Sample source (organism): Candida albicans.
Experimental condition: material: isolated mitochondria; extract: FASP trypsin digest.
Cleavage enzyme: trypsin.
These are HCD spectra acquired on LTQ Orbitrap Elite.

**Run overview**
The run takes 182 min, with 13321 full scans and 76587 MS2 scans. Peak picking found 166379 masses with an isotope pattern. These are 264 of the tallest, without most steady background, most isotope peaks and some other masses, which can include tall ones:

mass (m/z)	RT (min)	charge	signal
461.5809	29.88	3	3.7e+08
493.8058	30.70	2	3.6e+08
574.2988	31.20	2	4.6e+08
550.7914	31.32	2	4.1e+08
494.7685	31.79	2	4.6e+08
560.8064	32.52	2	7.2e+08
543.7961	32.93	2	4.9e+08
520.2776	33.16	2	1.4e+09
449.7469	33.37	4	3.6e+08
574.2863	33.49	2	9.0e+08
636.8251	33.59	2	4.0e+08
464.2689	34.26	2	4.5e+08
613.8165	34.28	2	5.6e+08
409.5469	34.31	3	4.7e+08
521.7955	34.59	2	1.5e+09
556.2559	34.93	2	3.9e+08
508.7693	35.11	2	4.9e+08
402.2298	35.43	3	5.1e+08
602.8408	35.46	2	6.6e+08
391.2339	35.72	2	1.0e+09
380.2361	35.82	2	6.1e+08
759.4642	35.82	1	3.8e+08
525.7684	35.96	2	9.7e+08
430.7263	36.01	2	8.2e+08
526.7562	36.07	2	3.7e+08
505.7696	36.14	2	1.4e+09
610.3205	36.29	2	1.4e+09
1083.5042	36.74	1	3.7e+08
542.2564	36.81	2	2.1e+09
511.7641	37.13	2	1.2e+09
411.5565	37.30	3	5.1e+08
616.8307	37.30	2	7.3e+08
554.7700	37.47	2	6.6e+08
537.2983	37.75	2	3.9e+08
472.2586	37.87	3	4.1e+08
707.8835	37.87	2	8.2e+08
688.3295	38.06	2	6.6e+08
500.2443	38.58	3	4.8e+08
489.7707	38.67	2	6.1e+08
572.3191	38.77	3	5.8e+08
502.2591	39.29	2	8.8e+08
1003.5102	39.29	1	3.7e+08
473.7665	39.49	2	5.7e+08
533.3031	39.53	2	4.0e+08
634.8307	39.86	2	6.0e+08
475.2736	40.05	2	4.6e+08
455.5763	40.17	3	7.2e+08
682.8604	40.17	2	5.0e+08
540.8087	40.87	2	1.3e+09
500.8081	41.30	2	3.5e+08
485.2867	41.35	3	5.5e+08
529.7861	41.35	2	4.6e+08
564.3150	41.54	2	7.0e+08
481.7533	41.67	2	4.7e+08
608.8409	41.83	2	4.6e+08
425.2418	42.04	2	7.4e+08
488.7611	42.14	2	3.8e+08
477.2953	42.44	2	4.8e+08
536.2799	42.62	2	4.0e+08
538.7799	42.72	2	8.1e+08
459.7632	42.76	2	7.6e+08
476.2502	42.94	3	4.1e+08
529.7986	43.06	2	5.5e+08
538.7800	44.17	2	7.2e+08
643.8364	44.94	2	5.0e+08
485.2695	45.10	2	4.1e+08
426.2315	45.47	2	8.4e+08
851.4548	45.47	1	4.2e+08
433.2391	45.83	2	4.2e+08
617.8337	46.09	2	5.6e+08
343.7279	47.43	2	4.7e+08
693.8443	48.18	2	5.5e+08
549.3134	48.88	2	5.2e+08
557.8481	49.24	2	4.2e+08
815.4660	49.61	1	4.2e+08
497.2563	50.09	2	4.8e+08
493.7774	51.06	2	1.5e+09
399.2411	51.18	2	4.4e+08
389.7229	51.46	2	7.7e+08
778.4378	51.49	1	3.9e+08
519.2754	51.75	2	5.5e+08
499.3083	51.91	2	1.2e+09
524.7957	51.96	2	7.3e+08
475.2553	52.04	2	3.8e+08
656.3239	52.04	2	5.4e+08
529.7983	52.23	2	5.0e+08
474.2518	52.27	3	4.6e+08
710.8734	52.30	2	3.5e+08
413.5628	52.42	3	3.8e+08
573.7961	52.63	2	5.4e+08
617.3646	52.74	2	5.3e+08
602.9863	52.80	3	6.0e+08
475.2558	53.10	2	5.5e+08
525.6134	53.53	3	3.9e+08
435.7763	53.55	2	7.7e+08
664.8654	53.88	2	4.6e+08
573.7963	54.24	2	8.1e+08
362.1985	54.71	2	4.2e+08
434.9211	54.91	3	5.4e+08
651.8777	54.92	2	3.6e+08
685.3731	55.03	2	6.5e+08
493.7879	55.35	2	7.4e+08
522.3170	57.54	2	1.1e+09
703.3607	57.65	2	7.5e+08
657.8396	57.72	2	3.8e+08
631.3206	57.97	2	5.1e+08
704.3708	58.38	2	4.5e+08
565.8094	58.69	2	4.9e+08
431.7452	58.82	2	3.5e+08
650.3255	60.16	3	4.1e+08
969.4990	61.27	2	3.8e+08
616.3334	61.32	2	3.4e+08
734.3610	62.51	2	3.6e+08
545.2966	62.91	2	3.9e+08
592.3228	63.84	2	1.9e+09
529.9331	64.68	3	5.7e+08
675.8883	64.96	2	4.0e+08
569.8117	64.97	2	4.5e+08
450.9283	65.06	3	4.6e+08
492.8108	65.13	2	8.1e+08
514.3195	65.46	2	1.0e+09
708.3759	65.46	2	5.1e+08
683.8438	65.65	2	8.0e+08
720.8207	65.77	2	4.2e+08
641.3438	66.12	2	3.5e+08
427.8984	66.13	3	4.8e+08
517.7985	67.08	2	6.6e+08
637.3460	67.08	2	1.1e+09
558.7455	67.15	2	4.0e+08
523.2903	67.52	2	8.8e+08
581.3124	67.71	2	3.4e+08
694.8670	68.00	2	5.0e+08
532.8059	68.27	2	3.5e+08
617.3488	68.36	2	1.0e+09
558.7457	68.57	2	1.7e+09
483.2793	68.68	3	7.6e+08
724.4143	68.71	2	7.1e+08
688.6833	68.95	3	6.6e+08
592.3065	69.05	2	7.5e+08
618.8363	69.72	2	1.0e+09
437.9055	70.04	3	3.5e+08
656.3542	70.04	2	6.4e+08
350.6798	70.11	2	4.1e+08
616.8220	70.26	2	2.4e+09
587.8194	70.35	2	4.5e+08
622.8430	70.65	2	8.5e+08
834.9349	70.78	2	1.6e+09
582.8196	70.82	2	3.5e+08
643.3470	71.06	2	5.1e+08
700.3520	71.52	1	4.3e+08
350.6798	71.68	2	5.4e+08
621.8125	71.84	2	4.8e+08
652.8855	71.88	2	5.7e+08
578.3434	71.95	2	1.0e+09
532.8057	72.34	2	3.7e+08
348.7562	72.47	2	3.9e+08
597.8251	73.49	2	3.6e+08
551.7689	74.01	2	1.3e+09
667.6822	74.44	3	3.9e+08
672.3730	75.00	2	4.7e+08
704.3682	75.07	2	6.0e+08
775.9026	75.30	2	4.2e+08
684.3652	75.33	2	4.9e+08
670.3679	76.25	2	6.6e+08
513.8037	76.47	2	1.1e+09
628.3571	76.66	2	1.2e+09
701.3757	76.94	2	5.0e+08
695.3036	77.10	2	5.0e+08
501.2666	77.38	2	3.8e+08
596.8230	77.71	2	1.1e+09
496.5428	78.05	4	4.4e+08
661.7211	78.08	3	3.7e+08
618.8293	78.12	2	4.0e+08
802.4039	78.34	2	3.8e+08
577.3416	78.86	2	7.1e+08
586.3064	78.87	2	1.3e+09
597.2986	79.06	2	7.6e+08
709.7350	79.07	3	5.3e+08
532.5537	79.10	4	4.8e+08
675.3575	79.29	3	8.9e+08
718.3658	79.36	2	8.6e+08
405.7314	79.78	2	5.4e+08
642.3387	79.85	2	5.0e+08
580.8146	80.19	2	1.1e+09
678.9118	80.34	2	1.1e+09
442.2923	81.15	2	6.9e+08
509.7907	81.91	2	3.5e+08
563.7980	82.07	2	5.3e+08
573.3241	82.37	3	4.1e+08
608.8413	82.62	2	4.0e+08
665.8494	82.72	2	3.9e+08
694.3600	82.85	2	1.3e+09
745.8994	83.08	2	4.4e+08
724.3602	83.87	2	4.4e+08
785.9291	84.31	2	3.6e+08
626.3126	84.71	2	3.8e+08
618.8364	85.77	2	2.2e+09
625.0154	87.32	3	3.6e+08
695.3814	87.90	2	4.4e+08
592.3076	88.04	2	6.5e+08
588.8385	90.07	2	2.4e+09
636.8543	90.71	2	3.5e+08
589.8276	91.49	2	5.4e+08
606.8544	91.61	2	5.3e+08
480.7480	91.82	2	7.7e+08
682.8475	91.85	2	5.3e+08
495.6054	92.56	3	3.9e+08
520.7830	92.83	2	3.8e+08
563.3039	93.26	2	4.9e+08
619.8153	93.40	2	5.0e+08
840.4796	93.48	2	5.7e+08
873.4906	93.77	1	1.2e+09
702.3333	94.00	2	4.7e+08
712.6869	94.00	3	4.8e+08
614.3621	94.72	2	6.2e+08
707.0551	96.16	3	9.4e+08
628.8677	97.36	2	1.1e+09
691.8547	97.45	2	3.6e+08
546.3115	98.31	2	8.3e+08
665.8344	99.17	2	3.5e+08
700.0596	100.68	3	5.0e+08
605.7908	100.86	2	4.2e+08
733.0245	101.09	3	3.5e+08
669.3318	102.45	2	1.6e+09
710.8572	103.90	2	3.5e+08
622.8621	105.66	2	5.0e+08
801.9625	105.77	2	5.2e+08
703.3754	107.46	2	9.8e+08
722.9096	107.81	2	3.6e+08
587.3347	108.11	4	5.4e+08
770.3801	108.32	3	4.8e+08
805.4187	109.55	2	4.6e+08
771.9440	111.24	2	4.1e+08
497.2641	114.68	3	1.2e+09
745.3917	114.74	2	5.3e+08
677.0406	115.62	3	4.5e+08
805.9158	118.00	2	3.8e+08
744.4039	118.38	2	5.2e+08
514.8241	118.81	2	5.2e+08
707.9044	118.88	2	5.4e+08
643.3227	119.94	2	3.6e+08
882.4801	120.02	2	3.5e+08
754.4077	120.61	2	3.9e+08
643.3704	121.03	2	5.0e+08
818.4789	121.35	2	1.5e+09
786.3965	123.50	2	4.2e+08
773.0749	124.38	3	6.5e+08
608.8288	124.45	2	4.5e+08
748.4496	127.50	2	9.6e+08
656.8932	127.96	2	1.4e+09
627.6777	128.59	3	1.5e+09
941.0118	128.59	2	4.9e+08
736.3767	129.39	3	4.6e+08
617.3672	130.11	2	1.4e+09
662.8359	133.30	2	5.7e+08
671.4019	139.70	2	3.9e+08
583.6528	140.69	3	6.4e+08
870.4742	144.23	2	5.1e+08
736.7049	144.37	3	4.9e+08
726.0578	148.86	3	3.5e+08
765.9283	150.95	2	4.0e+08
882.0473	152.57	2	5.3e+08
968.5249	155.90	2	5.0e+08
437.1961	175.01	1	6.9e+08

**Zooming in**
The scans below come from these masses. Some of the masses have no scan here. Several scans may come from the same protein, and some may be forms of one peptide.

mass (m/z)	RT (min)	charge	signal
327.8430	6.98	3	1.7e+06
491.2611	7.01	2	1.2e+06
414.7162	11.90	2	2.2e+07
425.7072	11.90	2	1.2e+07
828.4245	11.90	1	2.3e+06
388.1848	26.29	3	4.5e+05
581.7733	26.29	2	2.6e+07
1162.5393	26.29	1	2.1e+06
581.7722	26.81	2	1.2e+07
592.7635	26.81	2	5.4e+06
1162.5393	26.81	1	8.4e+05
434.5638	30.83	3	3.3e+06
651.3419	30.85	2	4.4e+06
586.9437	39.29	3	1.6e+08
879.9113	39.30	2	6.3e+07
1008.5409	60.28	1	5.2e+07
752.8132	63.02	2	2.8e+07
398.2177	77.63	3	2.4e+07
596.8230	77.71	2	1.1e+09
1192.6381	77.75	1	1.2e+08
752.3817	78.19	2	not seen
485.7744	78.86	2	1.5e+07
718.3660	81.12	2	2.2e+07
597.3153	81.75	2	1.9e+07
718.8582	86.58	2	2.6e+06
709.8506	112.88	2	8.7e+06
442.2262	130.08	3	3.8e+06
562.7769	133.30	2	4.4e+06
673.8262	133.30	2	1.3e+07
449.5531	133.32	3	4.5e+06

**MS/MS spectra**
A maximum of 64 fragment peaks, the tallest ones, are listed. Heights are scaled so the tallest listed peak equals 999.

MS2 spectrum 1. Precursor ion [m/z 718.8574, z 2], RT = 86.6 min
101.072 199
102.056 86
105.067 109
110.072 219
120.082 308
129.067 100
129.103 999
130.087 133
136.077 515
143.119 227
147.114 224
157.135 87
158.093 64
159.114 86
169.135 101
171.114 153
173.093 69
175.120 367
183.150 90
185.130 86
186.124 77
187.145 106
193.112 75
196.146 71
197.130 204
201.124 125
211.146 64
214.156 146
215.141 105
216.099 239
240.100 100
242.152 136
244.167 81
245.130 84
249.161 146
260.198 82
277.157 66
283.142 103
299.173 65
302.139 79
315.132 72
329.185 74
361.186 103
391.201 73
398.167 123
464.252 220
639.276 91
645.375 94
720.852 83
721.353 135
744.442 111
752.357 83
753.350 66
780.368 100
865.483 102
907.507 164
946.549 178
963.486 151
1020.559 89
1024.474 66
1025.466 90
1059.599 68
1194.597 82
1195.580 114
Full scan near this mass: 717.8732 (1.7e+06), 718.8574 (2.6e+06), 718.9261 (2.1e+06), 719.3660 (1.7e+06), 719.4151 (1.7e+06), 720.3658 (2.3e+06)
Interpretation: QLGLGTN[Deamidated]IYDADR, 90%
From: Plasma membrane ATPase 1 (PMA1, P28877)
Labelled peaks:
mz,ion
175.120,y1
361.186,y3
639.276,y5
752.357,y6
1025.466,y9
1195.580,y11
242.152,b2
299.173,b3
158.093,y1-NH3
101.072,a1
214.156,a2
329.185,int GLGT
136.077,Imm-Y

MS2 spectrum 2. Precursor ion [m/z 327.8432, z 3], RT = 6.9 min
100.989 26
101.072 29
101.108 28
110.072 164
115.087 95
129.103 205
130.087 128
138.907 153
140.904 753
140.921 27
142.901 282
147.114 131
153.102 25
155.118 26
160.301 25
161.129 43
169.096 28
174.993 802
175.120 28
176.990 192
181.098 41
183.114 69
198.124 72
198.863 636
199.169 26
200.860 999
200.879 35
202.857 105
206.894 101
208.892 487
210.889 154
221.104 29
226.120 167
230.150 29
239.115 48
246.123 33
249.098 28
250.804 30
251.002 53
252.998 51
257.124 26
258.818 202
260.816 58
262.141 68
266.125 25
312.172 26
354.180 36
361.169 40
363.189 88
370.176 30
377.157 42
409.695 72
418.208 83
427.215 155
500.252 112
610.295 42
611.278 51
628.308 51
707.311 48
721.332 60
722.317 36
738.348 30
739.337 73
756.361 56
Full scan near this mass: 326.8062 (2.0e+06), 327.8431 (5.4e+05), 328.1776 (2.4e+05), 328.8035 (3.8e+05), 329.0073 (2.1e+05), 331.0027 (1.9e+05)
Interpretation: KPQQHTDK, 99%
From: Plasma membrane ATPase 1 (PMA1, P28877)
Labelled peaks:
mz,ion
147.114,y1
262.141,y2
363.189,y3
500.252,y4
628.308,y5
756.361,y6
427.215,y7(2+)
418.208,b7(2+)
129.103,y1-H2O
130.087,y1-NH3
610.295,y5-H2O
611.278,y5-NH3
738.348,y6-H2O
739.337,y6-NH3
370.176,y6-NH3(2+)
169.096,b3-NH3(2+)
409.695,b7-NH3(2+)
101.108,a1
101.072,Imm-Q
110.072,Imm-H

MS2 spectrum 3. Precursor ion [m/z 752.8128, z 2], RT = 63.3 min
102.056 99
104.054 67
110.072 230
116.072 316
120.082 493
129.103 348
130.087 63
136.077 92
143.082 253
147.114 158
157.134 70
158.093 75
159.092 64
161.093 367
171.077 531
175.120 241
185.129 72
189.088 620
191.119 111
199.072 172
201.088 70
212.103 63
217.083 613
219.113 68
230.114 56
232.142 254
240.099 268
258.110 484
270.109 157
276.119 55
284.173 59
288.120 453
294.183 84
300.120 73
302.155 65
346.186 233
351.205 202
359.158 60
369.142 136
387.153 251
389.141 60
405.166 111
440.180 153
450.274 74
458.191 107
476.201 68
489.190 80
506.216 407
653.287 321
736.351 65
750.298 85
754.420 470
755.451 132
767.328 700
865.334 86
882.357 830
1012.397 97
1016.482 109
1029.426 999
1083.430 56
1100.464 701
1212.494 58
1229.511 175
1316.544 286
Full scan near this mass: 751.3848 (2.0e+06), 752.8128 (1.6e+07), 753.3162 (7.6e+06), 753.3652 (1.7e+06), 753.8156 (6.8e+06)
Interpretation: STSEAFDNFC[Carbamidomethyl]NGR, 99%
From: Plasma membrane ATPase 1 (PMA1, P28877)
Labelled peaks:
mz,ion
175.120,y1
232.142,y2
346.186,y3
506.216,y4
653.287,y5
767.328,y6
882.357,y7
1029.426,y8
1100.464,y9
1229.511,y10
1316.544,y11
189.088,b2
276.119,b3
405.166,b4
476.201,b5
158.093,y1-NH3
489.190,y4-NH3
750.298,y6-NH3
865.334,y7-NH3
1012.397,y8-NH3
1083.430,y9-NH3
171.077,b2-H2O
258.110,b3-H2O
387.153,b4-H2O
458.191,b5-H2O
161.093,a2
191.119,int AF-CO
199.072,int SE-H2O
201.088,int EA
217.083,int SE
219.113,int AF
270.109,int SEA-H2O
288.120,int SEA
102.056,Imm-E
120.082,Imm-F

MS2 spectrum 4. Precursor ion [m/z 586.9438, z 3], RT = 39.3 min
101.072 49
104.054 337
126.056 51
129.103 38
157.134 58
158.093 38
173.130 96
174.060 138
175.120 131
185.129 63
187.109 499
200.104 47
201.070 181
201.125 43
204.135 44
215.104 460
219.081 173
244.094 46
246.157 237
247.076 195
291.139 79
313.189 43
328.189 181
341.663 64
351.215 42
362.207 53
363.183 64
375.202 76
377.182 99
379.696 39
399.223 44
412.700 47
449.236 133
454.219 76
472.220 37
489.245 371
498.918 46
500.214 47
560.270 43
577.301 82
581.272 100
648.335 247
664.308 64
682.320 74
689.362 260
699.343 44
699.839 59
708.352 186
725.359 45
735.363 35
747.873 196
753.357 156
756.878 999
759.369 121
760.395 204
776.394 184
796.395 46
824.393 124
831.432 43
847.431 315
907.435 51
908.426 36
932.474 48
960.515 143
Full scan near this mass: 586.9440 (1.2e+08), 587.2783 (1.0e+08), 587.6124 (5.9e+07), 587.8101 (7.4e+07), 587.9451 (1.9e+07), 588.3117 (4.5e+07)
Interpretation: MDPPRDDTAATVNEAR, 99%
From: Plasma membrane ATPase 1 (PMA1, P28877)
Labelled peaks:
mz,ion
175.120,y1
246.157,y2
375.202,y3
489.245,y4
689.362,y6
760.395,y7
831.432,y8
708.352,y13(2+)
756.878,y14(2+)
247.076,b2
500.214,b9(2+)
158.093,y1-NH3
472.220,y4-NH3
699.343,y13-H2O(2+)
699.839,y13-NH3(2+)
747.873,y14-H2O(2+)
219.081,a2
581.272,precursor-NH3(3+)
173.130,int TV-CO
201.125,int TV
244.094,int NE
351.215,int PPR
682.320,int PPRDDT
104.054,Imm-M

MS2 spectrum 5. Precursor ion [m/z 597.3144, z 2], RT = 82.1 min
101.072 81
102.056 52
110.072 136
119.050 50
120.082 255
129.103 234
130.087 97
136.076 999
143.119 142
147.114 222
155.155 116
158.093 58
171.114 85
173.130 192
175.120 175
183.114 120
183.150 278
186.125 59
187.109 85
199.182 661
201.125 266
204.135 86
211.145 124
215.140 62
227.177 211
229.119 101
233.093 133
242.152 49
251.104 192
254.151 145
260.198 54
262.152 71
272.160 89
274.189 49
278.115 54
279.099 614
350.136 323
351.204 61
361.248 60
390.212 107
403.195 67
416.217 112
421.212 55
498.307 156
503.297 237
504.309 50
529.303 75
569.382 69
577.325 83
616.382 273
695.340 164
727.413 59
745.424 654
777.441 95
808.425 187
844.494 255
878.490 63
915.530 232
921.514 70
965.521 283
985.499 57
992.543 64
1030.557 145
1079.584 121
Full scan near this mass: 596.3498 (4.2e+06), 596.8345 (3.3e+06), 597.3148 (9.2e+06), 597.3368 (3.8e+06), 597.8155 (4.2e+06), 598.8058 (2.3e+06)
Interpretation: YN[Deamidated]AVEILQSR, 99%
From: Plasma membrane ATPase 1 (PMA1, P28877)
Labelled peaks:
mz,ion
175.120,y1
262.152,y2
390.212,y3
503.297,y4
616.382,y5
745.424,y6
844.494,y7
915.530,y8
1030.557,y9
279.099,b2
350.136,b3
158.093,y1-NH3
727.413,y6-H2O
251.104,a2
143.119,int AV-CO
171.114,int AV
199.182,int IL-CO
201.125,int VE-CO
227.177,int IL
229.119,int VE
242.152,int LQ
101.072,Imm-Q
102.056,Imm-E
136.076,Imm-Y

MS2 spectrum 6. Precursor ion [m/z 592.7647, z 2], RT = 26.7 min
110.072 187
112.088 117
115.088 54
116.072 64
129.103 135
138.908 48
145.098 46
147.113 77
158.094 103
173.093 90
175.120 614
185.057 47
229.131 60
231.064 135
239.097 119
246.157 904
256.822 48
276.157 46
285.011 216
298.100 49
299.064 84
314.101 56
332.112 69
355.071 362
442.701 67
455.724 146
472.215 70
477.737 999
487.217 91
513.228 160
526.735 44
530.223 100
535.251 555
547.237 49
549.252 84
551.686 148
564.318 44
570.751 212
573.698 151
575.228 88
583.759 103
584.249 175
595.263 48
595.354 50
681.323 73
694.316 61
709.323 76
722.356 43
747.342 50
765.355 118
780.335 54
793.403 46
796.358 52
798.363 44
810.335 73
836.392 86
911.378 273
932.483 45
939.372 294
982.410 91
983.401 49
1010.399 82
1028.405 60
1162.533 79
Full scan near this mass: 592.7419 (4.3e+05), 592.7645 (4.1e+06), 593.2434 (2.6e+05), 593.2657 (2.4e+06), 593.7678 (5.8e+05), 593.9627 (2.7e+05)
Interpretation: DDTAATVNEAR, carrying a sodium ion in place of a proton (+21.982 Da) at an undetermined site, 90%
From: Plasma membrane ATPase 1 (PMA1, P28877)
Labelled peaks:
mz,ion
175.120,y1
246.157,y2
477.737,y9(2+)
535.251,y10(2+)
231.064,b2
332.112,b3
939.372,b9
158.094,y1-NH3
229.131,y2-NH3
694.316,y6-NH3
765.355,y7-NH3
836.392,y8-NH3
526.735,y10-NH3(2+)
314.101,b3-H2O
911.378,a9
583.759,precursor-H2O(2+)
584.249,precursor-NH3(2+)
145.098,int TA-CO
173.093,int TA
112.088,Imm-R-NH3

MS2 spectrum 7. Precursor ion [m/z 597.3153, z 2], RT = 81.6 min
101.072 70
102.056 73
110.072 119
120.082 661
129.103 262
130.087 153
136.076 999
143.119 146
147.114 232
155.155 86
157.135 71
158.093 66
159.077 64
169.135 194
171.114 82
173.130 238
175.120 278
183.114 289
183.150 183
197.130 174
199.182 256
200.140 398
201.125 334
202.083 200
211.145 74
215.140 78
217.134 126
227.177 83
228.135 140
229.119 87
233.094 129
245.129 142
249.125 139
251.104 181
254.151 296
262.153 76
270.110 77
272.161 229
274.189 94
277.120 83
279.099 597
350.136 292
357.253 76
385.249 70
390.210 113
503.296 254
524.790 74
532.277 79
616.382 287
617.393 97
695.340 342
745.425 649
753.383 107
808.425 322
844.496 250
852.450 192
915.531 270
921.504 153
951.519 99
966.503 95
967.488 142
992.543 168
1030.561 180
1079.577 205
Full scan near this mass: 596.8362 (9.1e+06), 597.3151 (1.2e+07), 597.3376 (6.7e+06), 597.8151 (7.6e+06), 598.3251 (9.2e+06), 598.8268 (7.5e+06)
The same precursor as scan 5. Recurring here: that scan's y2, y3, y4, y5, y6, y7, y8 and y9.
Interpretation: YN[Deamidated]AVEILQSR, 99%
From: Plasma membrane ATPase 1 (PMA1, P28877)
Labelled peaks:
mz,ion
175.120,y1
262.153,y2
390.210,y3
503.296,y4
616.382,y5
745.425,y6
844.496,y7
915.531,y8
1030.561,y9
279.099,b2
350.136,b3
158.093,y1-NH3
251.104,a2
101.072,Imm-Q
102.056,Imm-E
136.076,Imm-Y

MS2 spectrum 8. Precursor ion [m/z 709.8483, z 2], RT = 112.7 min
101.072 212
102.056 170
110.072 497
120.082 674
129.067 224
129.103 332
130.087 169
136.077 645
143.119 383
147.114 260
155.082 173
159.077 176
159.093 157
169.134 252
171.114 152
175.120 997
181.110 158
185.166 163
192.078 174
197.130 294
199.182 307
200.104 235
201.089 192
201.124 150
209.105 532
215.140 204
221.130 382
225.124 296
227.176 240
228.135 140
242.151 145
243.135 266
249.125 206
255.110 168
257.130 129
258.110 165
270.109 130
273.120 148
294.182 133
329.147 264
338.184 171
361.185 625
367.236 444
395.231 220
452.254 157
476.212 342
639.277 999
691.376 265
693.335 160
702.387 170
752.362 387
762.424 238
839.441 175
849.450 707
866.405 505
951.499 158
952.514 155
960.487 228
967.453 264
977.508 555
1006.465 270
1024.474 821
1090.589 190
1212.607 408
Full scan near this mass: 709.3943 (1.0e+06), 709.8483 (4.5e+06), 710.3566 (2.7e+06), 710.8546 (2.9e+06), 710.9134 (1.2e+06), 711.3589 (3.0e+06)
Compared with scan 1, this peptide measures about 18.02 Da lighter. Recurring here: that scan's y1, y3, y5 and y6.
Interpretation: [Gln->pyro-Glu]-QLGLGTNIYDADR, 90%
From: Plasma membrane ATPase 1 (PMA1, P28877)
Labelled peaks:
mz,ion
175.120,y1
361.185,y3
476.212,y4
639.277,y5
752.362,y6
866.405,y7
967.453,y8
1024.474,y9
225.124,b2
395.231,b4
452.254,b5
273.120,y2-NH3
1006.465,y9-H2O
762.424,b8-H2O
197.130,a2
367.236,a4
228.135,int GLG
101.072,Imm-Q
136.077,Imm-Y

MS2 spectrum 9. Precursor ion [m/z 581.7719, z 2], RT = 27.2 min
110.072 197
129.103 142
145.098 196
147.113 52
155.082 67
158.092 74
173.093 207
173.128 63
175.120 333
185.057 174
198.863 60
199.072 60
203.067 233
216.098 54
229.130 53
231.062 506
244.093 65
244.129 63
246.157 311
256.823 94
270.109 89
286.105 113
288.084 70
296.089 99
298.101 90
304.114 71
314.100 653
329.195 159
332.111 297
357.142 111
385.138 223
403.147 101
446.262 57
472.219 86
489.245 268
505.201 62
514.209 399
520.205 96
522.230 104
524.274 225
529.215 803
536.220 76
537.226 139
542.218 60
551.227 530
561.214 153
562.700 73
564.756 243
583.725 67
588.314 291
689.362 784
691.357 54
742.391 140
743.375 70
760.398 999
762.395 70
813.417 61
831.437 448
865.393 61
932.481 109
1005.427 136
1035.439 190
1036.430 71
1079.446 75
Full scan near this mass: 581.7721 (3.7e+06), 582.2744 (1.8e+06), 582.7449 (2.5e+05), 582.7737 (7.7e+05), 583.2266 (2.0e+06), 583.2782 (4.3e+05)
Compared with scan 6, the neutral mass is about 21.99 Da lighter. The peaks in common include that scan's b2, b3, y1 and y2.
Interpretation: DDTAATVNEAR, 99%
From: Plasma membrane ATPase 1 (PMA1, P28877)
Labelled peaks:
mz,ion
175.120,y1
246.157,y2
489.245,y4
588.314,y5
689.362,y6
760.398,y7
831.437,y8
932.481,y9
231.062,b2
332.111,b3
403.147,b4
158.092,y1-NH3
229.130,y2-NH3
472.219,y4-NH3
742.391,y7-H2O
743.375,y7-NH3
314.100,b3-H2O
385.138,b4-H2O
203.067,a2
304.114,a3
145.098,int TA-CO
155.082,int TA-H2O
173.093,int TA
216.098,int NE-CO
244.093,int NE
244.129,int TAA

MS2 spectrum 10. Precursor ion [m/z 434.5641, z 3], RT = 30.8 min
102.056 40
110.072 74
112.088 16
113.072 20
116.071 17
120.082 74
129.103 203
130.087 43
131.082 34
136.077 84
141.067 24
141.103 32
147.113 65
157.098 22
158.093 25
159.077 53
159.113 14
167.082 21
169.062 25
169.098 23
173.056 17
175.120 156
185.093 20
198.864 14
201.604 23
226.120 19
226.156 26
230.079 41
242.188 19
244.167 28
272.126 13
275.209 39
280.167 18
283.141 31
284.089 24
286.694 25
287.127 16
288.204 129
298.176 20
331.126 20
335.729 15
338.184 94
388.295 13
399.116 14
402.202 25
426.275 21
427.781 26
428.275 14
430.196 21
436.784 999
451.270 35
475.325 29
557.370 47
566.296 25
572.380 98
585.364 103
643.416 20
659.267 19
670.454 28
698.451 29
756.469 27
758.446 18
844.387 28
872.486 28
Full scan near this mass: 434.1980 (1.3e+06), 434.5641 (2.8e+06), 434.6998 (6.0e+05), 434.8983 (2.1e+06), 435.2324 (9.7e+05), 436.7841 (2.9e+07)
Interpretation: TGDGVNDAPSLKK, 99%
From: Plasma membrane ATPase 1 (PMA1, P28877)
Labelled peaks:
mz,ion
147.113,y1
275.209,y2
388.295,y3
475.325,y4
572.380,y5
286.694,y5(2+)
643.416,y6
758.446,y7
872.486,y8
159.077,b2
331.126,b4
430.196,b5
659.267,b7
129.103,y1-H2O
130.087,y1-NH3
141.067,b2-H2O
131.082,a2
402.202,a5

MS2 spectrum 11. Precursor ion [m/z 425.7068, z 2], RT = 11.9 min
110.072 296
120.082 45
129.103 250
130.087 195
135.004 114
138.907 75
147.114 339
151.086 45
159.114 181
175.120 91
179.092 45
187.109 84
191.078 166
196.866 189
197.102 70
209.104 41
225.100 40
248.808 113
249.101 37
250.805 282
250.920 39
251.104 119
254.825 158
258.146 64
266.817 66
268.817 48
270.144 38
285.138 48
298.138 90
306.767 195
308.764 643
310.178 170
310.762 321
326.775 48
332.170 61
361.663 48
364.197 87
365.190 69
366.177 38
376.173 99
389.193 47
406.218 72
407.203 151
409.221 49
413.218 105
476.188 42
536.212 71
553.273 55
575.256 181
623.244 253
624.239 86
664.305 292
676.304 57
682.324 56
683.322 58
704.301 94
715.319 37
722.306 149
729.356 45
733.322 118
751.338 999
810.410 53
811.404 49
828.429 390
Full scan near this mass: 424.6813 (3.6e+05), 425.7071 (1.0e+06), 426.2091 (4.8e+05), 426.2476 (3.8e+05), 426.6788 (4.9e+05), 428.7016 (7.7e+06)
Interpretation: VSTQHEK with a sodium ion in place of a proton (+21.982 Da) (unlocalised), 90%
From: Plasma membrane ATPase 1 (PMA1, P28877)
Labelled peaks:
mz,ion
147.114,y1
298.138,y2
664.305,y5
751.338,y6
376.173,y6(2+)
187.109,b2
553.273,b5
704.301,b6
129.103,y1-H2O
130.087,y1-NH3
733.322,y6-H2O
270.144,b3-H2O
159.114,a2
676.304,a6
110.072,Imm-H

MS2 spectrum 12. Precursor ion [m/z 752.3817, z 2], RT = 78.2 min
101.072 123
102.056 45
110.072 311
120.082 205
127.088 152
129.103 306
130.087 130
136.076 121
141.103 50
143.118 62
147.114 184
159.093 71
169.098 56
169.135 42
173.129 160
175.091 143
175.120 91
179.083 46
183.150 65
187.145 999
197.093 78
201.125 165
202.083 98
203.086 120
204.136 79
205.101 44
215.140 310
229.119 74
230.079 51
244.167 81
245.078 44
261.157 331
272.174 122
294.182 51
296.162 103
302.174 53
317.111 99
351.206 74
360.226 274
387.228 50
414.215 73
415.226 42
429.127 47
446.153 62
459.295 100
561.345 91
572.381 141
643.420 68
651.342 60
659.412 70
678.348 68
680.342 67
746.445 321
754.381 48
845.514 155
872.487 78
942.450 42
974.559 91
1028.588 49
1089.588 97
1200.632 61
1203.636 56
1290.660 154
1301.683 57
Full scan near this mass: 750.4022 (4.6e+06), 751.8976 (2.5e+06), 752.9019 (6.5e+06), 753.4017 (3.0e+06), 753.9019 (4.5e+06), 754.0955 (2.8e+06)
Against scan 10, the neutral mass is about 202.08 Da heavier. Recurring here: scan 10's y1, y5, y6 and y8.
Interpretation: AMTGDGVNDAPSLKK, 90%
From: Plasma membrane ATPase 1 (PMA1, P28877)
Labelled peaks:
mz,ion
147.114,y1
572.381,y5
643.420,y6
872.487,y8
1028.588,y10
1200.632,y12
1301.683,y13
651.342,y13(2+)
203.086,b2
129.103,y1-H2O
130.087,y1-NH3
175.091,a2

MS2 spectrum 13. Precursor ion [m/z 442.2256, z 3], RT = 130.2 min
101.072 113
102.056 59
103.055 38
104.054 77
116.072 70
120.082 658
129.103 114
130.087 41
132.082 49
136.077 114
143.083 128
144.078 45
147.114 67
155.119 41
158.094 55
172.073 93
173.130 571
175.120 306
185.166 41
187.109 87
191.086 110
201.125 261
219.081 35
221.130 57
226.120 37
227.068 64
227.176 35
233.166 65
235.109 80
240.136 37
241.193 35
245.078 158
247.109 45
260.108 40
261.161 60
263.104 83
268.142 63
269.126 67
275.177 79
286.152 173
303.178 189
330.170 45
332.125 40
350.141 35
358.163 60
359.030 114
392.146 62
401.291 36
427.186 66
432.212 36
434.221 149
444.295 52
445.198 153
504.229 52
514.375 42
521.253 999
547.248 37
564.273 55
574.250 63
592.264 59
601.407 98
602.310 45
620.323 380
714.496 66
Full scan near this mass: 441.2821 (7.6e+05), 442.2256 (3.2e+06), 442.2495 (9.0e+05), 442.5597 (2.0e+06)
Interpretation: SLEDFLVSMQR, 99%
From: Plasma membrane ATPase 1 (PMA1, P28877)
Labelled peaks:
mz,ion
175.120,y1
303.178,y2
434.221,y3
521.253,y4
620.323,y5
201.125,b2
330.170,b3
445.198,b4
592.264,b5
158.094,y1-NH3
286.152,y2-NH3
504.229,y4-NH3
602.310,y5-H2O
427.186,b4-H2O
574.250,b5-H2O
173.130,a2
564.273,a5
187.109,int VS
191.086,int SM-CO
219.081,int SM
227.068,int ED-H2O
233.166,int FL-CO
235.109,int DF-CO
245.078,int ED
260.108,int MQ
261.161,int FL
263.104,int DF
358.163,int LED
392.146,int EDF
101.072,Imm-Q
102.056,Imm-E
104.054,Imm-M
120.082,Imm-F

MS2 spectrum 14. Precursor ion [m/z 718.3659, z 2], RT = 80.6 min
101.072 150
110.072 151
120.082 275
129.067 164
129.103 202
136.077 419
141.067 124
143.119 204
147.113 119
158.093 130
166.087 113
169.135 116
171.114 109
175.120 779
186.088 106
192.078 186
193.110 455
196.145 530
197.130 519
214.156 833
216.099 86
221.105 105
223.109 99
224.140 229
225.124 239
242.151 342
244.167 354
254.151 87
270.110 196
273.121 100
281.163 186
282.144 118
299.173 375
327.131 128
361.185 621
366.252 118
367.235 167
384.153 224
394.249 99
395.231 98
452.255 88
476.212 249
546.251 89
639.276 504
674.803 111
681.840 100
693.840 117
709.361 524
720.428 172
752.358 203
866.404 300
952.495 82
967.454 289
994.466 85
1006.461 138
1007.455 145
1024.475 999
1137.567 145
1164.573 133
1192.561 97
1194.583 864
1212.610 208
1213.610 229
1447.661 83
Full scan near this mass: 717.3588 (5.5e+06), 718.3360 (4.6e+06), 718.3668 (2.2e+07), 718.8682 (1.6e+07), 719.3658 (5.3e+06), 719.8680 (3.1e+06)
Compared with scan 1, this peptide measures about 0.98 Da lighter. Shared peaks include that scan's b2, b3, y1, y3, y5 and y6. Moved by the same mass: that scan's y9 to 1024.475, y11 to 1194.583.
Interpretation: QLGLGTNIYDADR, 99%
From: Plasma membrane ATPase 1 (PMA1, P28877)
Labelled peaks:
mz,ion
175.120,y1
361.185,y3
476.212,y4
639.276,y5
752.358,y6
866.404,y7
967.454,y8
1024.475,y9
1137.567,y10
1194.583,y11
242.151,b2
299.173,b3
158.093,y1-NH3
273.121,y2-NH3
1006.461,y9-H2O
1007.455,y9-NH3
224.140,b2-H2O
225.124,b2-NH3
281.163,b3-H2O
282.144,b3-NH3
394.249,b4-H2O
395.231,b4-NH3
452.255,b5-NH3
101.072,a1
214.156,a2
709.361,precursor-H2O(2+)
143.119,int LG-CO
171.114,int LG
216.099,int TN
136.077,Imm-Y

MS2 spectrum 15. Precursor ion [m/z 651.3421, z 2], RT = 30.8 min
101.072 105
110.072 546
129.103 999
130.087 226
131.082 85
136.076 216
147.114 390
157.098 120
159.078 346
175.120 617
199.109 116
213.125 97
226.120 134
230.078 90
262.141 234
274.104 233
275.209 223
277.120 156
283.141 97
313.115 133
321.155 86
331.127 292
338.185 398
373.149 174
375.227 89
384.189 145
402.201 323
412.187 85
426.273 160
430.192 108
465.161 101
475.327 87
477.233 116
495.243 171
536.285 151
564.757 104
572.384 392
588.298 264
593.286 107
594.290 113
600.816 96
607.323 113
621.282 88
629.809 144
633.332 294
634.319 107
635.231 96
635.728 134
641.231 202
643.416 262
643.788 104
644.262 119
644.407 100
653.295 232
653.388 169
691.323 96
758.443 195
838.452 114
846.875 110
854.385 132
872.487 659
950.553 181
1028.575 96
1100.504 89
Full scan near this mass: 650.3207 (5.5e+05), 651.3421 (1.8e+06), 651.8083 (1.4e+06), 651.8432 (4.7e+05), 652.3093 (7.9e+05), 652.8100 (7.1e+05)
The same neutral mass as scan 10, in a different charge state and at about the same time. Shared peaks include that scan's b5, y1, y2, y4, y5, y6, y7 and y8.
Interpretation: TGDGVNDAPSLKK, 99%
From: Plasma membrane ATPase 1 (PMA1, P28877)
Labelled peaks:
mz,ion
147.114,y1
275.209,y2
475.327,y4
572.384,y5
643.416,y6
758.443,y7
872.487,y8
1028.575,y10
600.816,y12(2+)
159.078,b2
274.104,b3
331.127,b4
430.192,b5
129.103,y1-H2O
130.087,y1-NH3
313.115,b4-H2O
412.187,b5-H2O
131.082,a2
402.201,a5
230.078,int GDG
426.273,int PSLK

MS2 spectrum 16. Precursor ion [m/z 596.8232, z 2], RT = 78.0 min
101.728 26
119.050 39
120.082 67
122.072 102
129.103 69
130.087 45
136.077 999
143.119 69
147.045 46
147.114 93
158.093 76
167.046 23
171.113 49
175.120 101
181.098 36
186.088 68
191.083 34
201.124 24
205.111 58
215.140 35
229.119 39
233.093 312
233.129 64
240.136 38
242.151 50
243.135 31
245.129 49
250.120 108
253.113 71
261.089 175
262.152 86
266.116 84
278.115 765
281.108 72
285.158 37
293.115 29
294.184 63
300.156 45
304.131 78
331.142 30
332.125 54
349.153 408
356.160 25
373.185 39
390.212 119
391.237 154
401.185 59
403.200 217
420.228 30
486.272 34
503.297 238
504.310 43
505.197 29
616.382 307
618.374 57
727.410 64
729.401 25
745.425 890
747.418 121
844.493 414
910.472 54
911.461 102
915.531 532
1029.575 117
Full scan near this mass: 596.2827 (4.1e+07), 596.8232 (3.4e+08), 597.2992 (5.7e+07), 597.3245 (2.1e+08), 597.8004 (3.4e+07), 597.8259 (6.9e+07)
Compared with scan 5, this peptide measures about 0.98 Da lighter. The peaks in common include scan 5's y1, y2, y3, y4, y5, y6, y7 and y8. Moved by the same mass: scan 5's b2 to 278.115, b3 to 349.153, y9 to 1029.575.
Interpretation: YNAVEILQSR, 99%
From: Plasma membrane ATPase 1 (PMA1, P28877)
Labelled peaks:
mz,ion
175.120,y1
262.152,y2
390.212,y3
503.297,y4
616.382,y5
745.425,y6
844.493,y7
915.531,y8
1029.575,y9
278.115,b2
349.153,b3
158.093,y1-NH3
245.129,y2-NH3
373.185,y3-NH3
486.272,y4-NH3
727.410,y6-H2O
261.089,b2-NH3
331.142,b3-H2O
332.125,b3-NH3
250.120,a2
143.119,int AV-CO
171.113,int AV
186.088,int NA
201.124,int VE-CO
215.140,int EI-CO
229.119,int VE
242.151,int LQ
243.135,int EI
285.158,int NAV
300.156,int AVE
136.077,Imm-Y

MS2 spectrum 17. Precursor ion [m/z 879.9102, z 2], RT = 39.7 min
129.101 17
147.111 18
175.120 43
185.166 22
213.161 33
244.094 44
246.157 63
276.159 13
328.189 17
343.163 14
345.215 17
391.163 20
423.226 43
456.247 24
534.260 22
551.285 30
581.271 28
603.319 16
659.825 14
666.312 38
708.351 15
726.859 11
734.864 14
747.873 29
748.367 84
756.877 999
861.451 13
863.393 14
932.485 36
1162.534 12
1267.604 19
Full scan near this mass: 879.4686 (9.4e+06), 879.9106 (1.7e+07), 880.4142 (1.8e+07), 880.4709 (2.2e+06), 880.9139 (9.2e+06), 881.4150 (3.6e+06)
Same neutral mass as scan 4, in a different charge state and at about the same time. The peaks in common include scan 4's y1, y2, y13(2+) and y14(2+).
Interpretation: MDPPRDDTAATVNEAR, 90%
From: Plasma membrane ATPase 1 (PMA1, P28877)
Labelled peaks:
mz,ion
175.120,y1
246.157,y2
932.485,y9
1162.534,y11
659.825,y12(2+)
708.351,y13(2+)
756.877,y14(2+)
747.873,y14-H2O(2+)
748.367,y14-NH3(2+)
244.094,int NE
343.163,int VNE
581.271,int PPRDD

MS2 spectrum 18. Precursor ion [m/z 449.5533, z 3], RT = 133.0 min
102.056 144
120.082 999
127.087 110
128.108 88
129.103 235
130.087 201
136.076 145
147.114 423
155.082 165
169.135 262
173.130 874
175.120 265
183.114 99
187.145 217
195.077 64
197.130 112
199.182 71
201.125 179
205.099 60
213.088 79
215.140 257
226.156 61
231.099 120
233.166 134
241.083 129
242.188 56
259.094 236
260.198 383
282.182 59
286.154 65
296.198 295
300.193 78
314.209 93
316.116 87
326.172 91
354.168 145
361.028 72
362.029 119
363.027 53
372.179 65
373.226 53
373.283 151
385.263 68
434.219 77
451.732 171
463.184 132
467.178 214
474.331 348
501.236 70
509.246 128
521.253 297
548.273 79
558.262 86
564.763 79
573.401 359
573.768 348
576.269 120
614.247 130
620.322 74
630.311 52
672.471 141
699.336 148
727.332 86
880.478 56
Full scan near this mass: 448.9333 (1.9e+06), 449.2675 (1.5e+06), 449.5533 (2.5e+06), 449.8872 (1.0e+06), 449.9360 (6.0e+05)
Against scan 13, the neutral mass is about 21.98 Da heavier. The peaks in common include scan 13's b2, y1, y3, y4 and y5. Shifted by that mass: scan 13's b4 to 467.178, b5 to 614.247.
Interpretation: SLEDFLVSMQR with a sodium ion in place of a proton (+21.982 Da); the site is not settled, 90%
From: Plasma membrane ATPase 1 (PMA1, P28877)
Labelled peaks:
mz,ion
175.120,y1
434.219,y3
521.253,y4
620.322,y5
880.478,y7
509.246,y8(2+)
573.768,y9(2+)
630.311,y10(2+)
201.125,b2
467.178,b4
614.247,b5
727.332,b6
286.154,y2-NH3
564.763,y9-H2O(2+)
183.114,b2-H2O
173.130,a2
699.336,a6
282.182,int LVS-H2O
300.193,int LVS
102.056,Imm-E
120.082,Imm-F

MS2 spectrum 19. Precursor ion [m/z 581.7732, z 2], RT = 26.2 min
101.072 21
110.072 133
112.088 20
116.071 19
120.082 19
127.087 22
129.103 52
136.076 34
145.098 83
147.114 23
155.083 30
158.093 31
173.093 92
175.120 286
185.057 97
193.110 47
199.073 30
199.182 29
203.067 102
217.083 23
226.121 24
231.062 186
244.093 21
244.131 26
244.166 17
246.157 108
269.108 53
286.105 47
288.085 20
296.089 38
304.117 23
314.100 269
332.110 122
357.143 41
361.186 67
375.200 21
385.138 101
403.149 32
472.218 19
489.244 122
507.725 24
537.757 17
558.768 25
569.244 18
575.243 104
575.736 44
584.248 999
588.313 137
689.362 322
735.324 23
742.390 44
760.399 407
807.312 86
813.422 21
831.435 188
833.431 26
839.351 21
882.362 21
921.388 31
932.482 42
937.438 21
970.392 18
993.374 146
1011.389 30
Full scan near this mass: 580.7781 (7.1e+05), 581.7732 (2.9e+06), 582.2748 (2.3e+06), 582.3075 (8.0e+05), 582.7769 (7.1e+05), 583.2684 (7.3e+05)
Same precursor as scan 9. The peaks in common include scan 9's y1, y2, y4, y5, y6, y7, y8 and y9.
Interpretation: DDTAATVNEAR, 99%
From: Plasma membrane ATPase 1 (PMA1, P28877)
Labelled peaks:
mz,ion
175.120,y1
246.157,y2
375.200,y3
489.244,y4
588.313,y5
689.362,y6
760.399,y7
831.435,y8
932.482,y9
231.062,b2
332.110,b3
403.149,b4
158.093,y1-NH3
472.218,y4-NH3
742.390,y7-H2O
813.422,y8-H2O
314.100,b3-H2O
385.138,b4-H2O
203.067,a2
304.117,a3
145.098,int TA-CO
155.083,int TA-H2O
173.093,int TA
199.073,int DT-H2O
217.083,int DT
226.121,int TAA-H2O
244.093,int NE
244.131,int TAA
112.088,Imm-R-NH3

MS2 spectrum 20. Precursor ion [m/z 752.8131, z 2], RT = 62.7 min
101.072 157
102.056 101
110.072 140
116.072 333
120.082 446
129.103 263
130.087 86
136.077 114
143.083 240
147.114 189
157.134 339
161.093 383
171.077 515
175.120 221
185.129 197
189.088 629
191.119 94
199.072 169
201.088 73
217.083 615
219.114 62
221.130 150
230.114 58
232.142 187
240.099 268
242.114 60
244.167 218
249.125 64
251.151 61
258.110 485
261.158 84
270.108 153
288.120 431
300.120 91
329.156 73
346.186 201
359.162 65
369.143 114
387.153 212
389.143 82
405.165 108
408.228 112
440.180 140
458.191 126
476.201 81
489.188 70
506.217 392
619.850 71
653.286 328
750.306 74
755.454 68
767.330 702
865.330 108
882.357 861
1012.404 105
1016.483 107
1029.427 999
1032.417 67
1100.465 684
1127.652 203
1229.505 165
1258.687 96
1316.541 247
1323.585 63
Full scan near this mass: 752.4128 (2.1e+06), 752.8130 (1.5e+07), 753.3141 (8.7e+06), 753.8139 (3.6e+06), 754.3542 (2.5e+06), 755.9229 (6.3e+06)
Same precursor as scan 3. Recurring here: scan 3's y4, y5, y6, y7, y8, y9, y10 and y11.
Interpretation: STSEAFDNFC[Carbamidomethyl]NGR, 99%
From: Plasma membrane ATPase 1 (PMA1, P28877)
Labelled peaks:
mz,ion
175.120,y1
232.142,y2
346.186,y3
506.217,y4
653.286,y5
767.330,y6
882.357,y7
1029.427,y8
1100.465,y9
1229.505,y10
1316.541,y11
189.088,b2
405.165,b4
476.201,b5
329.156,y3-NH3
489.188,y4-NH3
750.306,y6-NH3
865.330,y7-NH3
1012.404,y8-NH3
171.077,b2-H2O
258.110,b3-H2O
387.153,b4-H2O
458.191,b5-H2O
161.093,a2
191.119,int AF-CO
199.072,int SE-H2O
201.088,int EA
217.083,int SE
219.114,int AF
270.108,int SEA-H2O
288.120,int SEA
102.056,Imm-E
120.082,Imm-F

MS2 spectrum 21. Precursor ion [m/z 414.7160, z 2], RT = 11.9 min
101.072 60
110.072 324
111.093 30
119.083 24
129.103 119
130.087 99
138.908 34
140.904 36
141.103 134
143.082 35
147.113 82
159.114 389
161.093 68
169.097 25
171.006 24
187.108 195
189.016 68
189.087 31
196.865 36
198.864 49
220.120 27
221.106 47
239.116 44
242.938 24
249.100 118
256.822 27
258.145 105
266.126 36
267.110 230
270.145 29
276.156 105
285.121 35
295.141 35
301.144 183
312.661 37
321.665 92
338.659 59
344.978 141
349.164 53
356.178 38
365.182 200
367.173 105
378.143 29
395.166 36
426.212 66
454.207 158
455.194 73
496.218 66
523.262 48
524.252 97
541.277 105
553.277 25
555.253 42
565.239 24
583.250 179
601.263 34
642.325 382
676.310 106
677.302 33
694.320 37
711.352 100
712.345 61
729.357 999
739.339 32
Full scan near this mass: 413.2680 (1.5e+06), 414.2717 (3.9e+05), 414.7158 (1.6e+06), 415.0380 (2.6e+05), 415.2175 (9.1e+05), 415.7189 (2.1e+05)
Relative to scan 11, this peptide measures about 21.98 Da lighter. The peaks in common include scan 11's b2, b5 and y1. Shifted by that mass, divided by the ion's charge: that scan's y2 to 276.156, y5 to 642.325, y6 to 729.357, y6(2+) to 365.182.
Interpretation: VSTQHEK, 95%
From: Plasma membrane ATPase 1 (PMA1, P28877)
Labelled peaks:
mz,ion
147.113,y1
276.156,y2
541.277,y4
642.325,y5
321.665,y5(2+)
729.357,y6
365.182,y6(2+)
187.108,b2
553.277,b5
129.103,y1-H2O
130.087,y1-NH3
258.145,y2-H2O
523.262,y4-H2O
524.252,y4-NH3
312.661,y5-H2O(2+)
711.352,y6-H2O
356.178,y6-H2O(2+)
169.097,b2-H2O
270.145,b3-H2O
159.114,a2
161.093,int ST-CO
189.087,int ST
239.116,int HE-CO
249.100,int HE-H2O
266.126,int QH
267.110,int HE
349.164,int TQH-H2O
367.173,int TQH
454.207,int STQH
496.218,int TQHE
101.072,Imm-Q
110.072,Imm-H

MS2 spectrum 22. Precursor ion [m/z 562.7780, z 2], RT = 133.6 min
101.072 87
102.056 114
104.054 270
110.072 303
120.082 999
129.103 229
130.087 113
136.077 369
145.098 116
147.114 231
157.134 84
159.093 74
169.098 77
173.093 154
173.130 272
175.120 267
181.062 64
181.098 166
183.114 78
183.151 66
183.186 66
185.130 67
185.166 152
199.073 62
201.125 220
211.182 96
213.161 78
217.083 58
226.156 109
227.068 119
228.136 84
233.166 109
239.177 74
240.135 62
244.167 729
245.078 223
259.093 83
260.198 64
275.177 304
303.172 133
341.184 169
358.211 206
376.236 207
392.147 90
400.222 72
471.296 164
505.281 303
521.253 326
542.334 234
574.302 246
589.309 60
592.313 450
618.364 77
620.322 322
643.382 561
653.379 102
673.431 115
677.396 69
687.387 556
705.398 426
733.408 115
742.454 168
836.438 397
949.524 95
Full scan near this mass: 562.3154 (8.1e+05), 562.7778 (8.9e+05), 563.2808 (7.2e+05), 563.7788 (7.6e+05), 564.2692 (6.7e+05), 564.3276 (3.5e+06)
Against scan 13, this peptide measures about 200.11 Da lighter. The peaks in common include that scan's y1, y4 and y5. Moved by the same mass: that scan's b4 to 245.078 (b2 here), b5 to 392.147 (b3 here).
Interpretation: EDFLVSMQR, 90%
From: Plasma membrane ATPase 1 (PMA1, P28877)
Labelled peaks:
mz,ion
175.120,y1
521.253,y4
620.322,y5
733.408,y6
245.078,b2
392.147,b3
227.068,b2-H2O
102.056,a1
217.083,a2
101.072,Imm-Q
104.054,Imm-M
120.082,Imm-F

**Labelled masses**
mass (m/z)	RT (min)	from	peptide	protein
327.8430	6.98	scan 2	KPQQHTDK	PMA1
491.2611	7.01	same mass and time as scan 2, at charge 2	KPQQHTDK	PMA1
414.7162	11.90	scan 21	VSTQHEK	PMA1
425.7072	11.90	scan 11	VSTQHEK and a sodium ion in place of a proton (+21.982 Da), position not fixed by the fragments	PMA1
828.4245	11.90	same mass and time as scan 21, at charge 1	VSTQHEK	PMA1
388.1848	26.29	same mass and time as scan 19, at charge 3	DDTAATVNEAR	PMA1
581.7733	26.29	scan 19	DDTAATVNEAR	PMA1
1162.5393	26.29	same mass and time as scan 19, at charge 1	DDTAATVNEAR	PMA1
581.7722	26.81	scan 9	DDTAATVNEAR	PMA1
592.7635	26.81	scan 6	DDTAATVNEAR with a sodium ion in place of a proton (+21.982 Da); the site is not settled	PMA1
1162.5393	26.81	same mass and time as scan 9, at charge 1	DDTAATVNEAR	PMA1
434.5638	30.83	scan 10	TGDGVNDAPSLKK	PMA1
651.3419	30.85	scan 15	TGDGVNDAPSLKK	PMA1
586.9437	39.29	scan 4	MDPPRDDTAATVNEAR	PMA1
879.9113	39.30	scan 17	MDPPRDDTAATVNEAR	PMA1
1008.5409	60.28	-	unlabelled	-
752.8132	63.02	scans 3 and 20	STSEAFDNFC[Carbamidomethyl]NGR	PMA1
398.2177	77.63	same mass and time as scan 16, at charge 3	YNAVEILQSR	PMA1
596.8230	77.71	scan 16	YNAVEILQSR	PMA1
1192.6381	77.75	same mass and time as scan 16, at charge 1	YNAVEILQSR	PMA1
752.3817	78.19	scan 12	AMTGDGVNDAPSLKK	PMA1
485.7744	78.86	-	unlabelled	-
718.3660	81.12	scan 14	QLGLGTNIYDADR	PMA1
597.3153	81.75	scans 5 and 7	YN[Deamidated]AVEILQSR	PMA1
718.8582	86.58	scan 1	QLGLGTN[Deamidated]IYDADR	PMA1
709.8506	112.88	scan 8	[Gln->pyro-Glu]-QLGLGTNIYDADR	PMA1
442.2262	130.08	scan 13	SLEDFLVSMQR	PMA1
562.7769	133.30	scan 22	EDFLVSMQR	PMA1
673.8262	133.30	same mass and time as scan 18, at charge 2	SLEDFLVSMQR with a sodium ion in place of a proton (+21.982 Da) (unlocalised)	PMA1
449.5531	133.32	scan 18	SLEDFLVSMQR, carrying a sodium ion in place of a proton (+21.982 Da) at an undetermined site	PMA1

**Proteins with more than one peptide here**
- Scans 1, 2, 3, 4, 5, 6, 7, 8, 9, 10, 11, 12, 13, 14, 15, 16, 17, 18, 19, 20, 21 and 22: 11 peptides of Plasma membrane ATPase 1 (PMA1, P28877). These scans cover residues 510-525, 548-560, 593-602, 607-621, 854-874 and 876-893 of its 895 residues.